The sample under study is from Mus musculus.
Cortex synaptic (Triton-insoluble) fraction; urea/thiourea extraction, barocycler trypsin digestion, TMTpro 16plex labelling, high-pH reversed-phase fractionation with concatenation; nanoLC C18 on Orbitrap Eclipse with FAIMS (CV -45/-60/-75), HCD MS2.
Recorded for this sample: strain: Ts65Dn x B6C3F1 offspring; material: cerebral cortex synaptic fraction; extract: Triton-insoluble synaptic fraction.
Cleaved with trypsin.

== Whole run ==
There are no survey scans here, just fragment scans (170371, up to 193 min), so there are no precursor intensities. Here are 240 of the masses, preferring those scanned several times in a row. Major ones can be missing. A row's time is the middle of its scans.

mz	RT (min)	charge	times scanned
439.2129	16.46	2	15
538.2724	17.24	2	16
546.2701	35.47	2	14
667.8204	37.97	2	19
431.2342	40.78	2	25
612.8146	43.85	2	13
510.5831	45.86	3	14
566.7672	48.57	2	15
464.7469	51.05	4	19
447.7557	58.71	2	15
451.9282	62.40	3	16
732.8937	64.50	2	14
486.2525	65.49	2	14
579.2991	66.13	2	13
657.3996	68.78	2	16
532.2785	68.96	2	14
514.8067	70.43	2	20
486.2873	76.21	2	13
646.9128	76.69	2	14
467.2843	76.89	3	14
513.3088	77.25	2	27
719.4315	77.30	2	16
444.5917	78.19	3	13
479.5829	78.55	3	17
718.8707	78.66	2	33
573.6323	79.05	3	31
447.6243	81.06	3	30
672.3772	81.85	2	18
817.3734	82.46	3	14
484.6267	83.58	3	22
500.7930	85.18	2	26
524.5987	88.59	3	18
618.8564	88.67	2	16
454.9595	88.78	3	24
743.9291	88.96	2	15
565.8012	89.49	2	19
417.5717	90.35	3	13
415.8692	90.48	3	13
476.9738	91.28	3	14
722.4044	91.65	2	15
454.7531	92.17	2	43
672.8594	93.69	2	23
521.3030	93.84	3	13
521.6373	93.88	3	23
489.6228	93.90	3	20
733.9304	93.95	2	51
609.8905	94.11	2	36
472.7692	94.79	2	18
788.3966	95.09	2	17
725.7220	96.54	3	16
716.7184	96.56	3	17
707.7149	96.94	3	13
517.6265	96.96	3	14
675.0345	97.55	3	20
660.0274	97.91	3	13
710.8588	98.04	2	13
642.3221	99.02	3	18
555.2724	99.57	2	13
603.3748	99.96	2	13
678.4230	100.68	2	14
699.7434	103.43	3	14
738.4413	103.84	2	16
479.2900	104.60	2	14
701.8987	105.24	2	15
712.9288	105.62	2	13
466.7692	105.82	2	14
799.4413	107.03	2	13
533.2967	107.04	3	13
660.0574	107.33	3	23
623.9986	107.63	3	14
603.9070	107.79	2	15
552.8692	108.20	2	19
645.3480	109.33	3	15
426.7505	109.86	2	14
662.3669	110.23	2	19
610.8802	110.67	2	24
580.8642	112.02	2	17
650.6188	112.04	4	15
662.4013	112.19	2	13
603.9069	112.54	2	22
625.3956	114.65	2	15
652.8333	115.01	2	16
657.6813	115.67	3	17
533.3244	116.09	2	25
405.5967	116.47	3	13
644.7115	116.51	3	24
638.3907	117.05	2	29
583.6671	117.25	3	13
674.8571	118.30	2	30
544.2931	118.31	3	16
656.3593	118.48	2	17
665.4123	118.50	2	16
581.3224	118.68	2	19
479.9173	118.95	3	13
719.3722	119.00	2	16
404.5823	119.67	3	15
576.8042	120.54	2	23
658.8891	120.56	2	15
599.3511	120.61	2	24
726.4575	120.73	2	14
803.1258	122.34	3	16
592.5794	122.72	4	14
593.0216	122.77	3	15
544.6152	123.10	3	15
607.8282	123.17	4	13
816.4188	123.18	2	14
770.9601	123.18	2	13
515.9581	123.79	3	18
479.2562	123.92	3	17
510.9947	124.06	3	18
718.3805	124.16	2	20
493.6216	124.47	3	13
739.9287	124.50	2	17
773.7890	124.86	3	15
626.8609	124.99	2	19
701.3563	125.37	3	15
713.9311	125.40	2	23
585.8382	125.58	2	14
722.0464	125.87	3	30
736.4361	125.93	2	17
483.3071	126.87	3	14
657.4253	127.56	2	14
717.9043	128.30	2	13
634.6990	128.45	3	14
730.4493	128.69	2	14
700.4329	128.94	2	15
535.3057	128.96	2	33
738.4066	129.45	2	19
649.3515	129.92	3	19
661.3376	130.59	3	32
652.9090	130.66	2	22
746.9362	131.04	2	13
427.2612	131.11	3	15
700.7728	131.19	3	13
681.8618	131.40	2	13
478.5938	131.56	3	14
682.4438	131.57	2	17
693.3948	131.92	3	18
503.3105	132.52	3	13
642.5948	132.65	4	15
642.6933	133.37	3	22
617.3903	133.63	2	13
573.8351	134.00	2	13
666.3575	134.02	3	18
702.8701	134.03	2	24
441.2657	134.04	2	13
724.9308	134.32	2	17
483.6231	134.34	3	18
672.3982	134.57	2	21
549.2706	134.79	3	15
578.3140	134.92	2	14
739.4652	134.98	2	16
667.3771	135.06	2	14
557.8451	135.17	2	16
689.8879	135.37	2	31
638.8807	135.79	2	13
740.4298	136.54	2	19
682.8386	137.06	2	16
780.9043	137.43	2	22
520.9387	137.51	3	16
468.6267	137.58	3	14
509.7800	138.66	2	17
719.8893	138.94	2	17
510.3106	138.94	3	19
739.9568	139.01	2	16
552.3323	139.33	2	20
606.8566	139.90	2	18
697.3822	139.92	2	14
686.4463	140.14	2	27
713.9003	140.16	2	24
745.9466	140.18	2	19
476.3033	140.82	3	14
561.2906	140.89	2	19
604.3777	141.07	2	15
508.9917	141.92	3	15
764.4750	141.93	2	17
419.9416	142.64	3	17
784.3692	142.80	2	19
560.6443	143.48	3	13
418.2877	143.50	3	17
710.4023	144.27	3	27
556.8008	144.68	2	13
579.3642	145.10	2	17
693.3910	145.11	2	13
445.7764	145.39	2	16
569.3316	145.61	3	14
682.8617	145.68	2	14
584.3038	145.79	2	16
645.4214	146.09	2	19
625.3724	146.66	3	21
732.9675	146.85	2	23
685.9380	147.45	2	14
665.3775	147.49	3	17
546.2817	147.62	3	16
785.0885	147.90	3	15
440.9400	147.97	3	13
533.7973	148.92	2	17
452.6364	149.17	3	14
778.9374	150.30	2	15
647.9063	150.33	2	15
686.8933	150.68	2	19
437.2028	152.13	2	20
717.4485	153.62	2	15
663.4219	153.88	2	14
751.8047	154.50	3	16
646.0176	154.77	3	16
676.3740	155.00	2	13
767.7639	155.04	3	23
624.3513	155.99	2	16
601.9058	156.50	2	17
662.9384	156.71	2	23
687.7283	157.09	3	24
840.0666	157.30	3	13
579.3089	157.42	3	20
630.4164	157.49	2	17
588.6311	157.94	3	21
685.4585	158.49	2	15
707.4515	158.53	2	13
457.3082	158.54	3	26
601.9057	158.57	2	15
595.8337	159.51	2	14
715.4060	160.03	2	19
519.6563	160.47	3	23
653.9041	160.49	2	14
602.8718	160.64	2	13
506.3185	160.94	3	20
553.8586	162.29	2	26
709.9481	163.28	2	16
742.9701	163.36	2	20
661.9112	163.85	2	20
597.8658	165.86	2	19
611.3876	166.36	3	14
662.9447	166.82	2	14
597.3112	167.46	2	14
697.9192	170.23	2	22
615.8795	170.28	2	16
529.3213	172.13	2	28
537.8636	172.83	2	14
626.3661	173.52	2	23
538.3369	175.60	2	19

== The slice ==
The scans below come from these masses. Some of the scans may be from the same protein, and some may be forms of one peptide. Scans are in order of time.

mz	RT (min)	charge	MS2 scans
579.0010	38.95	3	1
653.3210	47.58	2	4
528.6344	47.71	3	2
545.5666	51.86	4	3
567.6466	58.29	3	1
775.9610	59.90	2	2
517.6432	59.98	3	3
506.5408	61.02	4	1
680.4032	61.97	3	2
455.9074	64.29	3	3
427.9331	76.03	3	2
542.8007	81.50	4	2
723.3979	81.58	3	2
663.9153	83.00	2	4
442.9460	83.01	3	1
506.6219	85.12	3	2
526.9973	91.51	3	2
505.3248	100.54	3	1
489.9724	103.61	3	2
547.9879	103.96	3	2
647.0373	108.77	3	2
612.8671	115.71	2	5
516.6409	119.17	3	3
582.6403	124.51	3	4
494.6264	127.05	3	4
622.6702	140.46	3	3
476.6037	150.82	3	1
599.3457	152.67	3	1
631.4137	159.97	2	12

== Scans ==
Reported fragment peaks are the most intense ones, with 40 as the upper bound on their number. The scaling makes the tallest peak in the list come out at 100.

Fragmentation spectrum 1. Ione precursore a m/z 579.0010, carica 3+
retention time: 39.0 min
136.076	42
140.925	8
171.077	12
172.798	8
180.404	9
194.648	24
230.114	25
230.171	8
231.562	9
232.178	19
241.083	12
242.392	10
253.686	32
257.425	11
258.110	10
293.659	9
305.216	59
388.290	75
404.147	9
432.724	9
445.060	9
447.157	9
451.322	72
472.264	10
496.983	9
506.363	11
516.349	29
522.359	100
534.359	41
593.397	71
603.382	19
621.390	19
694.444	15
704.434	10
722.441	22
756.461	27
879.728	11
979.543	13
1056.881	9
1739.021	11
What it could be:
1. K[TMTpro]TSTQEYAAK[TMTpro]	0.98
Protein: Calcium/calmodulin-dependent protein kinase type II subunit gamma (Camk2g, Q923T9)
Fragment matches: y1+ at 451.322 | y2+ at 522.359 | y3+ at 593.397 | y4+ at 756.461 | b2+ at 534.359 | b3+ at 621.390 | b4+ at 722.441 | b6+ at 979.543 | b2-H2O+ at 516.349 | b3-H2O+ at 603.382 | b4-H2O+ at 704.434 | a2+ at 506.363 | a4+ at 694.444 | internal TQ at 230.114 | internal QE at 258.110 | imm. Y at 136.076 | cleaved tag at 305.216

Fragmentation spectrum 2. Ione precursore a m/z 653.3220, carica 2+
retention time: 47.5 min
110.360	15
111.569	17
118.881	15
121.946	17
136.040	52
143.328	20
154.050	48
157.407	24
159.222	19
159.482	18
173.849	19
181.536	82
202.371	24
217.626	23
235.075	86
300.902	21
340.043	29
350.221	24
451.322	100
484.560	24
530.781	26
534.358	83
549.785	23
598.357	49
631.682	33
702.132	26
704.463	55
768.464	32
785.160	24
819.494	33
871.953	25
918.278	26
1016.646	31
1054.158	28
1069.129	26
What it could be: no reliable match

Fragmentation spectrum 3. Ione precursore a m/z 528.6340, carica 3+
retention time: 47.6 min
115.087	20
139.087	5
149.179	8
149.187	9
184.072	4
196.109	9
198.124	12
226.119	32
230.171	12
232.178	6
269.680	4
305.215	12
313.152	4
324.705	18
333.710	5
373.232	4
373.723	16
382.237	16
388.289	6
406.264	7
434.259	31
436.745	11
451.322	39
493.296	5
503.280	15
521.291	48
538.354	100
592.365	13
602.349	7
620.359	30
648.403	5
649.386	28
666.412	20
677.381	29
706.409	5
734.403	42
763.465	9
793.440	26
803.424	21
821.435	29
What it could be:
1. [TMTpro]-ESVGGSPQSK[TMTpro]	0.99
Protein: Dematin (Dmtn, Q9WV69)
Fragment matches: y1+ at 451.322 | y2+ at 538.354 | y2++ at 269.680 | y3+ at 666.412 | y3++ at 333.710 | y4+ at 763.465 | y4++ at 382.237 | b1+ at 434.259 | b2+ at 521.291 | b3+ at 620.359 | b4+ at 677.381 | b5+ at 734.403 | b6+ at 821.435 | y3-H2O+ at 648.403 | y3-NH3+ at 649.386 | y3-H2O++ at 324.705 | y4-H2O++ at 373.232 | y4-NH3++ at 373.723 | b2-H2O+ at 503.280 | b3-H2O+ at 602.349 | b6-H2O+ at 803.424 | a1+ at 406.264 | a2+ at 493.296 | a3+ at 592.365 | a5+ at 706.409 | a6+ at 793.440 | internal PQ-CO at 198.124 | internal PQ at 226.119 | internal SPQ at 313.152 | cleaved tag at 305.215

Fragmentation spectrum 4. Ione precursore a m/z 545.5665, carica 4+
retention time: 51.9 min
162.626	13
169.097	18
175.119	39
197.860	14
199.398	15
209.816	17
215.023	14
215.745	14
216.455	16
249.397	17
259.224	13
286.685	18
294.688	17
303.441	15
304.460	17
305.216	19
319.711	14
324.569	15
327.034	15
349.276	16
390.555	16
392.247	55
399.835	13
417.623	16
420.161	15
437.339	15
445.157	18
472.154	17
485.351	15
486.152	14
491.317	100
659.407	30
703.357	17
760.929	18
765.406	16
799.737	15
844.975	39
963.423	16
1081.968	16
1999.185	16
What it could be:
1. [TMTpro]-SVPAASGGDK[TMTpro]EAVARR	0.90
Protein: Neurabin-2 (Ppp1r9b, Q6R891)
Fragment matches: y1+ at 175.119 | y5++ at 286.685 | y12++ at 760.929 | y14++ at 844.975 | b1+ at 392.247 | b2+ at 491.317 | b4+ at 659.407 | cleaved tag at 305.216

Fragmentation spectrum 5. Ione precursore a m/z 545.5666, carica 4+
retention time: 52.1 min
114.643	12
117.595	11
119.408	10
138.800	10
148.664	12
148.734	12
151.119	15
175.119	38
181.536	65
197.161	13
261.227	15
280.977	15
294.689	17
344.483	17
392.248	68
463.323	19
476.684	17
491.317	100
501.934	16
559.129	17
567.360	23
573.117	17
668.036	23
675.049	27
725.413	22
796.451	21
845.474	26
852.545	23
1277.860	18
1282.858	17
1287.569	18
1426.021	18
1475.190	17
The same precursor as scan 4 and at about the same time. The peaks in common include scan 4's b1+, b2+ and y1+.
What it could be:
1. [TMTpro]-SVPAASGGDK[TMTpro]EAVARR	0.90
Protein: Neurabin-2 (Ppp1r9b, Q6R891)
Fragment matches: y1+ at 175.119 | y7++ at 567.360 | y11++ at 725.413 | y13++ at 796.451 | b1+ at 392.248 | b2+ at 491.317 | a2+ at 463.323

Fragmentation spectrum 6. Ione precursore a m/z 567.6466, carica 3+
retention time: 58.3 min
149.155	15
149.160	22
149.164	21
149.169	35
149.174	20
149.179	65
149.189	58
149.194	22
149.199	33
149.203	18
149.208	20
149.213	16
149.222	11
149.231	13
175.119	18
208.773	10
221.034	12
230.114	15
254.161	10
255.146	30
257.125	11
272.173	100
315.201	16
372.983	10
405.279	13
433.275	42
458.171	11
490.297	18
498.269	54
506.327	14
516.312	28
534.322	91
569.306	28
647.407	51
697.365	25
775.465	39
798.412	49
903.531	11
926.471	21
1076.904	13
What it could be:
1. [TMTpro]-GATLQQTQAPEPR	0.75
Fragment matches: y1+ at 175.119 | y2+ at 272.173 | y4+ at 498.269 | y5+ at 569.306 | y6+ at 697.365 | y7+ at 798.412 | y8+ at 926.471 | b2+ at 433.275 | b3+ at 534.322 | b4+ at 647.407 | b5+ at 775.465 | b6+ at 903.531 | y2-H2O+ at 254.161 | y2-NH3+ at 255.146 | b3-H2O+ at 516.312 | a2+ at 405.279 | a3+ at 506.327 | internal QT at 230.114 | internal QQ at 257.125

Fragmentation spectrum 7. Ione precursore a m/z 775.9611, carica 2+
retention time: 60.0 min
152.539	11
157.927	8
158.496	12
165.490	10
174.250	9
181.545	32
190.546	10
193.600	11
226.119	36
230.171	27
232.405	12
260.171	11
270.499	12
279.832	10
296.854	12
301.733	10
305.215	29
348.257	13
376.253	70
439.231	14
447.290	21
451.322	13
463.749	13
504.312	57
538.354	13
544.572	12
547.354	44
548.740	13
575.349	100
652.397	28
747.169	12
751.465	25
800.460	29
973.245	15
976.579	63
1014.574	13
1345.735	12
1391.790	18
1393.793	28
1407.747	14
What it could be:
1. [TMTpro]-AAGAPQVNSK[TMTpro]	0.99
Protein: Neurabin-2 (Ppp1r9b, Q6R891)
Fragment matches: y1+ at 451.322 | y2+ at 538.354 | y3+ at 652.397 | y4+ at 751.465 | y6+ at 976.579 | b1+ at 376.253 | b2+ at 447.290 | b3+ at 504.312 | b4+ at 575.349 | b6+ at 800.460 | a1+ at 348.257 | a4+ at 547.354 | internal PQ at 226.119 | internal PQVN at 439.231 | cleaved tag at 305.215

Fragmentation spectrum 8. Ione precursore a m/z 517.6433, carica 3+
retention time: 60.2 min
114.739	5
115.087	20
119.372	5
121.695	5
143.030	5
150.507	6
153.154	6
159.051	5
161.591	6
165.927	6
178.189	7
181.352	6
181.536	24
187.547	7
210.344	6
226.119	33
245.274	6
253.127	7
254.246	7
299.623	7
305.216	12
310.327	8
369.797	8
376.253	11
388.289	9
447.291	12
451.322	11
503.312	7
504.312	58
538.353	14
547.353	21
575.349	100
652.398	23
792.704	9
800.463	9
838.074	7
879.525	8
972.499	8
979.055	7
Same neutral mass as scan 7, at another charge and at about the same time. Recurring here: that scan's b1+, b2+, b3+, b4+, b6+, y1+, y2+ and y3+.
What it could be:
1. [TMTpro]-AAGAPQVNSK[TMTpro]	0.99
Protein: Neurabin-2 (Ppp1r9b, Q6R891)
Fragment matches: y1+ at 451.322 | y2+ at 538.353 | y3+ at 652.398 | y5+ at 879.525 | b1+ at 376.253 | b2+ at 447.291 | b3+ at 504.312 | b4+ at 575.349 | b6+ at 800.463 | a4+ at 547.353 | internal PQ at 226.119 | cleaved tag at 305.216

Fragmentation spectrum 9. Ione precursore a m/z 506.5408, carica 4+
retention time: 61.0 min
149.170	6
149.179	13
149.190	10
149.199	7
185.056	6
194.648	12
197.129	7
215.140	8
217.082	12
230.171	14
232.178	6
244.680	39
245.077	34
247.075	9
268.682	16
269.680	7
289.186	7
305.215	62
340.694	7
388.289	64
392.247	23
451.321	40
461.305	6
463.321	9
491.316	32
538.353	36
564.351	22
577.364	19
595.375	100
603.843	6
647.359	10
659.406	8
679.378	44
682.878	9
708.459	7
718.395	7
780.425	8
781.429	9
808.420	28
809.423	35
Relative to scan 4, this peptide measures about 156.10 Da lighter. The peaks in common include scan 4's b1+, b2+ and b4+. Shifted by that mass, divided by the ion's charge: that scan's y12++ to 682.878 (y11++ here).
What it could be:
1. [TMTpro]-SVPAASGGDK[TMTpro]EAVAR	0.90
Protein: Neurabin-2 (Ppp1r9b, Q6R891)
Fragment matches: y9++ at 603.843 | y10++ at 647.359 | y11++ at 682.878 | y12++ at 718.395 | b1+ at 392.247 | b2+ at 491.316 | b4+ at 659.406 | a2+ at 463.321 | cleaved tag at 305.215

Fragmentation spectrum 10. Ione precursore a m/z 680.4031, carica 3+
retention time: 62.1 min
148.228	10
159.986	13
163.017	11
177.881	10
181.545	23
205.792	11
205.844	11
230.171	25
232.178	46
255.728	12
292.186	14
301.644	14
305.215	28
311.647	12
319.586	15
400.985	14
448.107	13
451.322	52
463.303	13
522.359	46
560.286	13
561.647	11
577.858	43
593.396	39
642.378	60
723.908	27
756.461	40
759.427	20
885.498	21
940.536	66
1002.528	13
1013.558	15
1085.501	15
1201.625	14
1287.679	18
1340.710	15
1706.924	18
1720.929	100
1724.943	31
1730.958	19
Against scan 1, this peptide measures about 304.21 Da heavier. The peaks in common include scan 1's y1+, y2+, y3+ and y4+.
What it could be:
1. [TMTpro]-K[TMTpro]TSTQEYAAK[TMTpro]	0.99
Protein: Calcium/calmodulin-dependent protein kinase type II subunit gamma (Camk2g, Q923T9)
Fragment matches: y1+ at 451.322 | y2+ at 522.359 | y3+ at 593.396 | y4+ at 756.461 | y5+ at 885.498 | y6+ at 1013.558 | b3++ at 463.303 | b5++ at 577.858 | b6++ at 642.378 | b7++ at 723.908 | b8++ at 759.427 | cleaved tag at 305.215

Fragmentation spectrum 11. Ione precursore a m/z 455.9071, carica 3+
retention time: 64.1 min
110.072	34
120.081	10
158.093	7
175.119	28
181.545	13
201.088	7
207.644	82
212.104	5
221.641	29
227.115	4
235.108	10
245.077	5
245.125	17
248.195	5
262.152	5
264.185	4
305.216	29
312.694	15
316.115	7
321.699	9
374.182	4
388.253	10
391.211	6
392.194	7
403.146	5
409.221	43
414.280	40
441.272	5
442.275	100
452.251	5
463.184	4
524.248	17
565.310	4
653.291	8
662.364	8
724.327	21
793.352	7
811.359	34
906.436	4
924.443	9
What it could be:
1. [TMTpro]-HLSAEDFSR	0.99
Protein: Dematin (Dmtn, Q9WV69)
Fragment matches: y1+ at 175.119 | y2+ at 262.152 | y3+ at 409.221 | y4+ at 524.248 | y5+ at 653.291 | y6+ at 724.327 | y7+ at 811.359 | y8+ at 924.443 | b1+ at 442.275 | b1++ at 221.641 | b3++ at 321.699 | y1-NH3+ at 158.093 | y2-NH3+ at 245.125 | y3-H2O+ at 391.211 | y3-NH3+ at 392.194 | y7-H2O+ at 793.352 | y8-H2O+ at 906.436 | b3-H2O++ at 312.694 | a1+ at 414.280 | internal AE at 201.088 | internal FS at 235.108 | internal ED at 245.077 | internal AED at 316.115 | internal SAED at 403.146 | internal AEDF at 463.184 | imm. H at 110.072 | imm. F at 120.081 | cleaved tag at 305.216

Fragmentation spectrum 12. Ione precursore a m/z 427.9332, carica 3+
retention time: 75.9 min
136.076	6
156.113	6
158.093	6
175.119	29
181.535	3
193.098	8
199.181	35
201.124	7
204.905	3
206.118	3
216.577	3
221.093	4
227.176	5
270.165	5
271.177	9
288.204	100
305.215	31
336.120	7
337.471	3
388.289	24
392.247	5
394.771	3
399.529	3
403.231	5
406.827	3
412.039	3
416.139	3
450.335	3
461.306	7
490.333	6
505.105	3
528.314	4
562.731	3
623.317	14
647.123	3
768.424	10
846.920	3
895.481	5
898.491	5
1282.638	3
What it could be: unassigned

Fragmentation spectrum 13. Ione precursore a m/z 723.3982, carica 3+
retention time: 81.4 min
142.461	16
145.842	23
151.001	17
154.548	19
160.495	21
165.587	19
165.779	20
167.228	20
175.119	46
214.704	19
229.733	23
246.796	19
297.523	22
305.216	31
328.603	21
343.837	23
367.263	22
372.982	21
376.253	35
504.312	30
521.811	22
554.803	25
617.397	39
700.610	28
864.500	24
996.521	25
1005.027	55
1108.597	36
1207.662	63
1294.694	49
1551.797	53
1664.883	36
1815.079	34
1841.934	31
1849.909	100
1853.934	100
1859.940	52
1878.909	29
What it could be:
1. [TMTpro]-AQLEQSVEENK[TMTpro]ER	0.99
Protein: Neurabin-2 (Ppp1r9b, Q6R891)
Fragment matches: y1+ at 175.119 | y6+ at 1108.597 | y6++ at 554.803 | y7+ at 1207.662 | y8+ at 1294.694 | y10+ at 1551.797 | y11+ at 1664.883 | b1+ at 376.253 | b2+ at 504.312 | b3+ at 617.397 | cleaved tag at 305.216

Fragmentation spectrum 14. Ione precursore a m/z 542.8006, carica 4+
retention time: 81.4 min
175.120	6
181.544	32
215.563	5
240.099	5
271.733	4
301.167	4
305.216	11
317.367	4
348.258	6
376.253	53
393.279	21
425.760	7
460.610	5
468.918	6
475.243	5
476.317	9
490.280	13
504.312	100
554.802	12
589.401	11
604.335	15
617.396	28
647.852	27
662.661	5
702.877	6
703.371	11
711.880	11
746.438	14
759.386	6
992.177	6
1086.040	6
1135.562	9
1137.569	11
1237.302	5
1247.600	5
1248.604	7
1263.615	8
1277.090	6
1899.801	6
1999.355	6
Same neutral mass as scan 13, in a different charge state and at about the same time. Shared peaks include that scan's b1+, b2+, b3+, y1+ and y6++.
What it could be:
1. [TMTpro]-AQLEQSVEENK[TMTpro]ER	0.99
Protein: Neurabin-2 (Ppp1r9b, Q6R891)
Fragment matches: y1+ at 175.120 | y4++ at 425.760 | y5++ at 490.280 | y6++ at 554.802 | y7++ at 604.335 | y8++ at 647.852 | y9++ at 711.880 | b1+ at 376.253 | b2+ at 504.312 | b3+ at 617.396 | b4+ at 746.438 | y9-H2O++ at 702.877 | y9-NH3++ at 703.371 | a1+ at 348.258 | a2+ at 476.317 | a3+ at 589.401 | cleaved tag at 305.216

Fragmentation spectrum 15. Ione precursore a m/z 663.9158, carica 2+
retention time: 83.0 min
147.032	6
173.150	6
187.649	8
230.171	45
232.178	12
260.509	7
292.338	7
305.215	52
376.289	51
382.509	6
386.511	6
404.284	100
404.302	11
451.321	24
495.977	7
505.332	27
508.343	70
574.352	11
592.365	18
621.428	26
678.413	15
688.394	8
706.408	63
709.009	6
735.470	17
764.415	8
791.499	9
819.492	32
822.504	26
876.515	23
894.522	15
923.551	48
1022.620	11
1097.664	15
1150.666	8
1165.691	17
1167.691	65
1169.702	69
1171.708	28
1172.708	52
What it could be:
1. [TMTpro]-VTSNLGK[TMTpro]	0.99
Protein: Dematin (Dmtn, Q9WV69)
Fragment matches: y1+ at 451.321 | y2+ at 508.343 | y3+ at 621.428 | y4+ at 735.470 | y5+ at 822.504 | y6+ at 923.551 | b1+ at 404.284 | b2+ at 505.332 | b3+ at 592.365 | b4+ at 706.408 | b5+ at 819.492 | b6+ at 876.515 | b3-H2O+ at 574.352 | b4-H2O+ at 688.394 | a1+ at 376.289 | a4+ at 678.413 | a5+ at 791.499 | cleaved tag at 305.215

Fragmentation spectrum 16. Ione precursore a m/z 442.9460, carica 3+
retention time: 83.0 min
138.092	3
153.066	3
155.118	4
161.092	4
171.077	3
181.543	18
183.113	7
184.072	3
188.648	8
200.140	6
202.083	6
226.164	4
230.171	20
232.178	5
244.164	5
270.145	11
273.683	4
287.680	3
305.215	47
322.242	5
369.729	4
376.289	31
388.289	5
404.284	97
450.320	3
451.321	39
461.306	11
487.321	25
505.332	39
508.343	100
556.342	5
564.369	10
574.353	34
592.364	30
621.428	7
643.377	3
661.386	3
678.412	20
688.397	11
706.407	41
The same neutral mass as scan 15, at another charge and at about the same time. Shared peaks include scan 15's b1+, b2+, b3+, b4+, y1+, y2+ and y3+.
What it could be:
1. [TMTpro]-VTSNLGK[TMTpro]	0.99
Protein: Dematin (Dmtn, Q9WV69)
Fragment matches: y1+ at 451.321 | y1++ at 226.164 | y2+ at 508.343 | y3+ at 621.428 | b1+ at 404.284 | b2+ at 505.332 | b3+ at 592.364 | b4+ at 706.407 | b2-H2O+ at 487.321 | b3-H2O+ at 574.353 | b4-H2O+ at 688.397 | a1+ at 376.289 | a3+ at 564.369 | a4+ at 678.412 | internal SN-H2O at 184.072 | internal SN at 202.083 | cleaved tag at 305.215

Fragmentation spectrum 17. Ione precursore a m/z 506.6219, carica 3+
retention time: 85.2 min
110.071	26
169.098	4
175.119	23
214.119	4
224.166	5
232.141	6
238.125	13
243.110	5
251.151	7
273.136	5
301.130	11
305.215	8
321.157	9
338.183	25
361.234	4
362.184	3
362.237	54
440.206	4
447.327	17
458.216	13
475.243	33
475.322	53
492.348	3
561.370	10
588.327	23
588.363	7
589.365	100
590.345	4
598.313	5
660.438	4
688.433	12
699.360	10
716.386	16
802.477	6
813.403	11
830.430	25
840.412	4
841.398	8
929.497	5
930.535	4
What it could be:
1. [TMTpro]-GINVNQLHYR	0.99
Protein: Inositol polyphosphate 5-phosphatase OCRL (Ocrl, Q6NVF0)
Fragment matches: y1+ at 175.119 | y2+ at 338.183 | y3+ at 475.243 | y3++ at 238.125 | y4+ at 588.327 | y5+ at 716.386 | y6+ at 830.430 | y7+ at 929.497 | b1+ at 362.237 | b2+ at 475.322 | b3+ at 589.365 | b4+ at 688.433 | b5+ at 802.477 | b6+ at 930.535 | y2-NH3+ at 321.157 | y3-NH3+ at 458.216 | y5-NH3+ at 699.360 | y6-NH3+ at 813.403 | a2+ at 447.327 | a3+ at 561.370 | a4+ at 660.438 | internal NV at 214.119 | internal NQ at 243.110 | internal LH at 251.151 | internal HY-CO at 273.136 | internal HY at 301.130 | imm. H at 110.071 | cleaved tag at 305.215

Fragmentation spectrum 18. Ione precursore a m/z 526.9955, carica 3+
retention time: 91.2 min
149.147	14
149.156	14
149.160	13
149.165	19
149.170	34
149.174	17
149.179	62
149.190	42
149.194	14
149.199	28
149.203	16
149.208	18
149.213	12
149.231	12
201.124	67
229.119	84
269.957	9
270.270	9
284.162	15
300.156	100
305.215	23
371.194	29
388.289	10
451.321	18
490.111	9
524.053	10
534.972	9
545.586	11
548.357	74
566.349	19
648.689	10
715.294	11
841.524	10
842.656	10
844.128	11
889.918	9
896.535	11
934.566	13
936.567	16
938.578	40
What it could be:
1. DLAAIPK[TMTpro]DK[TMTpro]	0.99
Protein: Dematin (Dmtn, Q9WV69)
Fragment matches: y1+ at 451.321 | y2+ at 566.349 | y4++ at 548.357 | b2+ at 229.119 | b3+ at 300.156 | b4+ at 371.194 | a2+ at 201.124 | cleaved tag at 305.215

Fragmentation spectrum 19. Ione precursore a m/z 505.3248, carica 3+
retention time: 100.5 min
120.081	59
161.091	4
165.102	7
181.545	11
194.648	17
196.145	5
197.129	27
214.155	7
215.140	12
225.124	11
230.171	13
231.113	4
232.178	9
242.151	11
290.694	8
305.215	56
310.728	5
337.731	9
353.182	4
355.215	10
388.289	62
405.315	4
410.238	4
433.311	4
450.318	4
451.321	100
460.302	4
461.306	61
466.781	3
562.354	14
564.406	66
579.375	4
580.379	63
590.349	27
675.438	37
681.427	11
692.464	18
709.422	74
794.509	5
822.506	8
What it could be:
1. FK[TMTpro]ELQIK[TMTpro]	0.95
Protein: Neurabin-2 (Ppp1r9b, Q6R891) (or a close relative)
Fragment matches: y1+ at 451.321 | y2+ at 564.406 | y3+ at 692.464 | b2+ at 580.379 | b2++ at 290.694 | b3+ at 709.422 | b3++ at 355.215 | b4+ at 822.506 | y1-H2O+ at 433.311 | y3-NH3+ at 675.438 | b5-H2O++ at 466.781 | a3+ at 681.427 | a4+ at 794.509 | internal LQ-CO at 214.155 | internal LQ at 242.151 | internal K[TMTpro]E at 562.354 | imm. F at 120.081 | cleaved tag at 305.215

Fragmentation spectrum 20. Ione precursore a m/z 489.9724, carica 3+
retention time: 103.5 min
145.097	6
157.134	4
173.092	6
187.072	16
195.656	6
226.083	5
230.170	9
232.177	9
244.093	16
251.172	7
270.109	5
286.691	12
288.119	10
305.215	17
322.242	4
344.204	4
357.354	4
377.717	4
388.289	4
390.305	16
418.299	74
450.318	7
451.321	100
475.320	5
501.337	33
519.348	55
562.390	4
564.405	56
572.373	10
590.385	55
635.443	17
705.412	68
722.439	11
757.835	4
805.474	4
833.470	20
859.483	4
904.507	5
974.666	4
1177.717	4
What it could be:
1. [TMTpro]-ITADQALK[TMTpro]	0.99
Protein: Calcium/calmodulin-dependent protein kinase type II subunit gamma (Camk2g, Q923T9)
Fragment matches: y1+ at 451.321 | y2+ at 564.405 | y3+ at 635.443 | b1+ at 418.299 | b2+ at 519.348 | b3+ at 590.385 | b4+ at 705.412 | b5+ at 833.470 | b6+ at 904.507 | b2-H2O+ at 501.337 | b3-H2O+ at 572.373 | a1+ at 390.305 | a3+ at 562.390 | a5+ at 805.474 | internal TA-CO at 145.097 | internal TA at 173.092 | internal AD at 187.072 | internal DQ at 244.093 | internal TAD-H2O at 270.109 | internal TAD at 288.119 | cleaved tag at 305.215

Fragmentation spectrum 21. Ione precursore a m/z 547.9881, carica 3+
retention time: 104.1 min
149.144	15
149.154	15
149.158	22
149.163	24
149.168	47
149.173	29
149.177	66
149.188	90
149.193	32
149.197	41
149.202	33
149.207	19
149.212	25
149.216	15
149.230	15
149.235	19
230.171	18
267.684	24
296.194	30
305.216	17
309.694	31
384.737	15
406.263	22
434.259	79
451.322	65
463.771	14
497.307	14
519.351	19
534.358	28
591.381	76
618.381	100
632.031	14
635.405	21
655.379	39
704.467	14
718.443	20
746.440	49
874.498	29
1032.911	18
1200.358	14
What it could be:
1. [TMTpro]-EIAQQLGM[Oxidation]K[TMTpro]	0.99
Protein: NADH dehydrogenase [ubiquinone] 1 alpha subcomplex subunit 10, mitochondrial (Ndufa10, Q99LC3)
Fragment matches: y1+ at 451.322 | y3+ at 655.379 | y4++ at 384.737 | b1+ at 434.259 | b3+ at 618.381 | b4+ at 746.440 | b5+ at 874.498 | y2-CH4SO+ at 534.358 | y3-CH4SO+ at 591.381 | y4-CH4SO+ at 704.467 | a1+ at 406.263 | a2+ at 519.351 | a4+ at 718.443 | cleaved tag at 305.216

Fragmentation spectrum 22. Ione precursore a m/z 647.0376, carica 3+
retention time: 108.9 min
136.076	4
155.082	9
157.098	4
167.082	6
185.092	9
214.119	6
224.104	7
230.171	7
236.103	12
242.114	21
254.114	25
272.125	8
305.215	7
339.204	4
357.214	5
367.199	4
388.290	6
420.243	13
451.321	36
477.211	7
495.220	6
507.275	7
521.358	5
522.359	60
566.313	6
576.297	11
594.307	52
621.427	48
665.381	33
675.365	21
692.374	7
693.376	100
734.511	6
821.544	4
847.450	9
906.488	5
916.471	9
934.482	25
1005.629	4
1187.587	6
What it could be:
1. [TMTpro]-DSSVPGSPSSIVAK[TMTpro]	0.99
Protein: Dematin (Dmtn, Q9WV69)
Fragment matches: y1+ at 451.321 | y2+ at 522.359 | y3+ at 621.427 | y4+ at 734.511 | y5+ at 821.544 | y7+ at 1005.629 | b1+ at 420.243 | b2+ at 507.275 | b3+ at 594.307 | b4+ at 693.376 | b6+ at 847.450 | b7+ at 934.482 | b3-H2O+ at 576.297 | b4-H2O+ at 675.365 | b7-H2O+ at 916.471 | b10-H2O+ at 1187.587 | a3+ at 566.313 | a4+ at 665.381 | a7+ at 906.488 | internal PG at 155.082 | internal SP-CO at 157.098 | internal SP-H2O at 167.082 | internal SP at 185.092 | internal PGS-H2O at 224.104 | internal PGS at 242.114 | internal SPS-H2O at 254.114 | internal SPS at 272.125 | cleaved tag at 305.215

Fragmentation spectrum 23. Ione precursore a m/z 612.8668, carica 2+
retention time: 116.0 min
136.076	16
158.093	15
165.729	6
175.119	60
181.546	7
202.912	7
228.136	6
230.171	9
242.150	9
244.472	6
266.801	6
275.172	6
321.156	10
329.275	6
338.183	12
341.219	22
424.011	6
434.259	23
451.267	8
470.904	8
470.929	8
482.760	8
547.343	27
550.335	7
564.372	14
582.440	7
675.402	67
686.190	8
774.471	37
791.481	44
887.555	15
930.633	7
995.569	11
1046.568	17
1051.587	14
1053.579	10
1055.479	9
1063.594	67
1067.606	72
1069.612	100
What it could be:
1. [TMTpro]-ELQVLYR	0.99
Protein: A-type potassium channel modulatory protein KCNIP1 (Kcnip1, Q9JJ57) (or a close relative)
Fragment matches: y1+ at 175.119 | y2+ at 338.183 | y3+ at 451.267 | y4+ at 550.335 | y6+ at 791.481 | b1+ at 434.259 | b2+ at 547.343 | b3+ at 675.402 | b4+ at 774.471 | b5+ at 887.555 | y1-NH3+ at 158.093 | y2-NH3+ at 321.156 | internal QV at 228.136 | internal LQ at 242.150 | internal LQV at 341.219 | imm. Y at 136.076

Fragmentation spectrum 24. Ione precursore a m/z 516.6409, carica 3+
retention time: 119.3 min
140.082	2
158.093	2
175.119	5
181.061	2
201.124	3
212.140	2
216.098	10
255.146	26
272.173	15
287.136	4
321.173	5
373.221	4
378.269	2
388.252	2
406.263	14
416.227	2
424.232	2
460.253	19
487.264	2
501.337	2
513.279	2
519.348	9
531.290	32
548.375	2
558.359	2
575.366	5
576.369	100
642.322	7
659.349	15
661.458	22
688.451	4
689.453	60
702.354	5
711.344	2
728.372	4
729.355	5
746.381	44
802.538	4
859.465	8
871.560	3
What it could be:
1. [TMTpro]-TLGIISQASTPR	0.99
Protein: Dematin (Dmtn, Q9WV69)
Fragment matches: y1+ at 175.119 | y2+ at 272.173 | y3+ at 373.221 | y4+ at 460.253 | y5+ at 531.290 | y6+ at 659.349 | y7+ at 746.381 | y8+ at 859.465 | b1+ at 406.263 | b2+ at 519.348 | b3+ at 576.369 | b4+ at 689.453 | b5+ at 802.538 | y1-NH3+ at 158.093 | y2-NH3+ at 255.146 | y5-H2O+ at 513.279 | y6-NH3+ at 642.322 | y6-H2O++ at 321.173 | y7-H2O+ at 728.372 | y7-NH3+ at 729.355 | b2-H2O+ at 501.337 | b3-H2O+ at 558.359 | b6-H2O+ at 871.560 | a1+ at 378.269 | a3+ at 548.375 | a4+ at 661.458 | internal IS at 201.124 | internal SQ at 216.098 | internal SQA at 287.136

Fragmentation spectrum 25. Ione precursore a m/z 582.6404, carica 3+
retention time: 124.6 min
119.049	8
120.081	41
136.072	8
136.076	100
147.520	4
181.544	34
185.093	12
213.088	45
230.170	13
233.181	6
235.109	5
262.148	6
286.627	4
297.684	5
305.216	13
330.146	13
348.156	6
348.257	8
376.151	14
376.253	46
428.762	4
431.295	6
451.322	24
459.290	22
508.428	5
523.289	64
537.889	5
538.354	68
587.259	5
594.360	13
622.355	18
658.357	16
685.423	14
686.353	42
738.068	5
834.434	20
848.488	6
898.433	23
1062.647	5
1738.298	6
What it could be:
1. [TMTpro]-AM[Oxidation]YPDYFSK[TMTpro]	0.99
Protein: NADH dehydrogenase [ubiquinone] 1 beta subcomplex subunit 9 (Ndufb9, Q9CQJ8)
Fragment matches: y1+ at 451.322 | y2+ at 538.354 | y3+ at 685.423 | y4+ at 848.488 | b1+ at 376.253 | b2+ at 523.289 | b3+ at 686.353 | b5+ at 898.433 | b2-CH4SO+ at 459.290 | b3-CH4SO+ at 622.355 | b5-CH4SO+ at 834.434 | a1+ at 348.257 | a3+ at 658.357 | internal PD-CO at 185.093 | internal PD at 213.088 | internal FS at 235.109 | internal YPD at 376.151 | imm. F at 120.081 | imm. Y at 136.076 | cleaved tag at 305.216

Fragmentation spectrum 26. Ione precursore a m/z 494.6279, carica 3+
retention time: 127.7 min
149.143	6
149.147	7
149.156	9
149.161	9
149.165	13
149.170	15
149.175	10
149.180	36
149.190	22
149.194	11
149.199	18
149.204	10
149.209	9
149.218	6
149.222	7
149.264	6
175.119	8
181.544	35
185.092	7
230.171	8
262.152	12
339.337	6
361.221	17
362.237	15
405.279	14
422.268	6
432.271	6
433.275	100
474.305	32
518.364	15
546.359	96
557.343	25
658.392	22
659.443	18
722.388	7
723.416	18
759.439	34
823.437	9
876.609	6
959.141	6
What it could be:
1. [TMTpro]-GAILTTM[Oxidation]LVSR	0.99
Protein: Calcium/calmodulin-dependent protein kinase type II subunit gamma (Camk2g, Q923T9)
Fragment matches: y1+ at 175.119 | y2+ at 262.152 | y3+ at 361.221 | y4+ at 474.305 | y6+ at 722.388 | y7+ at 823.437 | b1+ at 362.237 | b2+ at 433.275 | b3+ at 546.359 | b4+ at 659.443 | y5-CH4SO+ at 557.343 | y6-CH4SO+ at 658.392 | y7-CH4SO+ at 759.439 | a2+ at 405.279 | a3+ at 518.364

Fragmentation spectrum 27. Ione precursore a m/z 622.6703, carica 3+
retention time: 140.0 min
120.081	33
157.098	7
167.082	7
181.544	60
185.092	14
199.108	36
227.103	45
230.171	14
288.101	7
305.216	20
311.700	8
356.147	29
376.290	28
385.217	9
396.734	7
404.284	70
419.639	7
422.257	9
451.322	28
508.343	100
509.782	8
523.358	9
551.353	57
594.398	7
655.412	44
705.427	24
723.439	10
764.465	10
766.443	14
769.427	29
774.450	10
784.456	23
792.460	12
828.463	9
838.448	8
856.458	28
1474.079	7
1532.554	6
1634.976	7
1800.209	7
What it could be:
1. [TMTpro]-VFAM[Oxidation]SPEEFGK[TMTpro]	0.99
Protein: Dematin (Dmtn, Q9WV69)
Fragment matches: y1+ at 451.322 | y2+ at 508.343 | y3+ at 655.412 | y4+ at 784.456 | b1+ at 404.284 | b2+ at 551.353 | b4+ at 769.427 | b5+ at 856.458 | y4-H2O+ at 766.443 | b4-CH4SO+ at 705.427 | b5-CH4SO+ at 792.460 | b5-H2O+ at 838.448 | a1+ at 376.290 | a2+ at 523.358 | a3+ at 594.398 | a5+ at 828.463 | internal SP-CO at 157.098 | internal SP-H2O at 167.082 | internal SP at 185.092 | internal PE-CO at 199.108 | internal PE at 227.103 | internal PEE at 356.147 | imm. F at 120.081 | cleaved tag at 305.216

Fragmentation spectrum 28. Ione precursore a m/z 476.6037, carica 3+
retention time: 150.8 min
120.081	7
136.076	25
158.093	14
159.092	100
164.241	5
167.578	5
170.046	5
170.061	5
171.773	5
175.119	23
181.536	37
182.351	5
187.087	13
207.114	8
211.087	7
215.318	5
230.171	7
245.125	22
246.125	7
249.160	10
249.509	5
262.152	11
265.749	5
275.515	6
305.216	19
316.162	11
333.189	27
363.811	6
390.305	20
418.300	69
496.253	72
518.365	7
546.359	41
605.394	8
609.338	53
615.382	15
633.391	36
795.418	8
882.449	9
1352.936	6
What it could be:
1. [TMTpro]-LQSWLYASR	0.99
Protein: NADH dehydrogenase [ubiquinone] 1 alpha subcomplex subunit 10, mitochondrial (Ndufa10, Q99LC3)
Fragment matches: y1+ at 175.119 | y2+ at 262.152 | y3+ at 333.189 | y4+ at 496.253 | y5+ at 609.338 | y6+ at 795.418 | y7+ at 882.449 | b1+ at 418.300 | b2+ at 546.359 | b3+ at 633.391 | y1-NH3+ at 158.093 | y2-NH3+ at 245.125 | y3-NH3+ at 316.162 | b3-H2O+ at 615.382 | a1+ at 390.305 | a2+ at 518.365 | a3+ at 605.394 | imm. Y at 136.076 | imm. W at 159.092 | cleaved tag at 305.216

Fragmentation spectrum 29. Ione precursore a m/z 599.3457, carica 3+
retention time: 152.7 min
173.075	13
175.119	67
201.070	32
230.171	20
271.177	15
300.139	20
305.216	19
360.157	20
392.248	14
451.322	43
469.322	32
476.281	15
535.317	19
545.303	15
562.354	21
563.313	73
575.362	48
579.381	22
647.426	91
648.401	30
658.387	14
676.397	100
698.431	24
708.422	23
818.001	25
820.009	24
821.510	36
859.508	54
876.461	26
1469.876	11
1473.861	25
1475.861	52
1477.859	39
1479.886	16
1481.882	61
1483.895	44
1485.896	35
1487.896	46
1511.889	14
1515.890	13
What it could be:
1. [TMTpro]-GNSLPCVLEQK[TMTpro]	0.99
Protein: Dematin (Dmtn, Q9WV69)
Fragment matches: y1+ at 451.322 | y2+ at 579.381 | y3+ at 708.422 | y4+ at 821.510 | b2+ at 476.281 | b3+ at 563.313 | b4+ at 676.397 | b6+ at 876.461 | y2-NH3+ at 562.354 | b3-H2O+ at 545.303 | b4-H2O+ at 658.387 | a3+ at 535.317 | a4+ at 648.401 | internal PCV at 300.139 | cleaved tag at 305.216

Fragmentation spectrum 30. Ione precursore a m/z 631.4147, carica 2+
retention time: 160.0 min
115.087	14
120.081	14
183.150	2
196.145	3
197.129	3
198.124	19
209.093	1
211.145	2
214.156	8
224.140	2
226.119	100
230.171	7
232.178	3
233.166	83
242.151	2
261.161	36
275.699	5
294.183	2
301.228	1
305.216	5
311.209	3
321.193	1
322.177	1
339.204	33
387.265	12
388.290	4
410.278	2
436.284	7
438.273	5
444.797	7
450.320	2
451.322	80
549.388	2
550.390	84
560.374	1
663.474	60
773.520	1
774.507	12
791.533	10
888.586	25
What it could be: not identified

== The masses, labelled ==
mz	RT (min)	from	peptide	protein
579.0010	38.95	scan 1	K[TMTpro]TSTQEYAAK[TMTpro]	Camk2g
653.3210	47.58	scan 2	no label	-
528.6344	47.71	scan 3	[TMTpro]-ESVGGSPQSK[TMTpro]	Dmtn
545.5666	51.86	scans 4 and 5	[TMTpro]-SVPAASGGDK[TMTpro]EAVARR	Ppp1r9b
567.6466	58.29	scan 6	[TMTpro]-GATLQQTQAPEPR (uncertain)	-
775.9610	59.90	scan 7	[TMTpro]-AAGAPQVNSK[TMTpro]	Ppp1r9b
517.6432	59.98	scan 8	[TMTpro]-AAGAPQVNSK[TMTpro]	Ppp1r9b
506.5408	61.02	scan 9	[TMTpro]-SVPAASGGDK[TMTpro]EAVAR	Ppp1r9b
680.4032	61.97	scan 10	[TMTpro]-K[TMTpro]TSTQEYAAK[TMTpro]	Camk2g
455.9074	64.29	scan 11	[TMTpro]-HLSAEDFSR	Dmtn
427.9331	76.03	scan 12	no label	-
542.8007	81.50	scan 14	[TMTpro]-AQLEQSVEENK[TMTpro]ER	Ppp1r9b
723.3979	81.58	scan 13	[TMTpro]-AQLEQSVEENK[TMTpro]ER	Ppp1r9b
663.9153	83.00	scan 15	[TMTpro]-VTSNLGK[TMTpro]	Dmtn
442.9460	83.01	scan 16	[TMTpro]-VTSNLGK[TMTpro]	Dmtn
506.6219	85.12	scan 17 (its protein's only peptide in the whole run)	[TMTpro]-GINVNQLHYR	Ocrl (rests on one peptide)
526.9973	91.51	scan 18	DLAAIPK[TMTpro]DK[TMTpro]	Dmtn
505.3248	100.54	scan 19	FK[TMTpro]ELQIK[TMTpro]	Ppp1r9b (or a close relative)
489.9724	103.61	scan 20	[TMTpro]-ITADQALK[TMTpro]	Camk2g
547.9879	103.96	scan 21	[TMTpro]-EIAQQLGM[Oxidation]K[TMTpro]	Ndufa10
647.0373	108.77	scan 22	[TMTpro]-DSSVPGSPSSIVAK[TMTpro]	Dmtn
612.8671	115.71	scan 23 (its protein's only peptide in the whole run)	[TMTpro]-ELQVLYR	Kcnip1 (or a close relative) (rests on one peptide)
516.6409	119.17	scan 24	[TMTpro]-TLGIISQASTPR	Dmtn
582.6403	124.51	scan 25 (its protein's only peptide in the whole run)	[TMTpro]-AM[Oxidation]YPDYFSK[TMTpro]	Ndufb9 (rests on one peptide)
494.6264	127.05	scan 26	[TMTpro]-GAILTTM[Oxidation]LVSR	Camk2g
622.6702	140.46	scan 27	[TMTpro]-VFAM[Oxidation]SPEEFGK[TMTpro]	Dmtn
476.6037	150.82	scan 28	[TMTpro]-LQSWLYASR	Ndufa10
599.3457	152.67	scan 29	[TMTpro]-GNSLPCVLEQK[TMTpro]	Dmtn
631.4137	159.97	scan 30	no label	-

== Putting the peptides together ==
- Scans 1, 10, 20 and 26: 3 peptides of Calcium/calmodulin-dependent protein kinase type II subunit gamma (Camk2g, Q923T9). These scans cover residues 34-43, 261-268 and 302-312 of its 529 residues.
- Scans 3, 11, 15, 16, 18, 22, 24, 27 and 29: 8 peptides of Dematin (Dmtn, Q9WV69). These scans cover residues 20-33, 43-51, 105-116, 151-160, 244-250, 331-341 and 370-389 of its 405 residues.
- Scans 4, 5, 7, 8, 9, 13, 14 and 19: 5 peptides of Neurabin-2 (Ppp1r9b, Q6R891). These scans cover residues 154-169, 233-242, 671-677 and 707-719 of its 817 residues. 1 of the peptides could also come from a close relative.
- Scans 21 and 28: 2 peptides of NADH dehydrogenase [ubiquinone] 1 alpha subcomplex subunit 10, mitochondrial (Ndufa10, Q99LC3). These scans cover residues 76-84 and 131-139 of its 355 residues.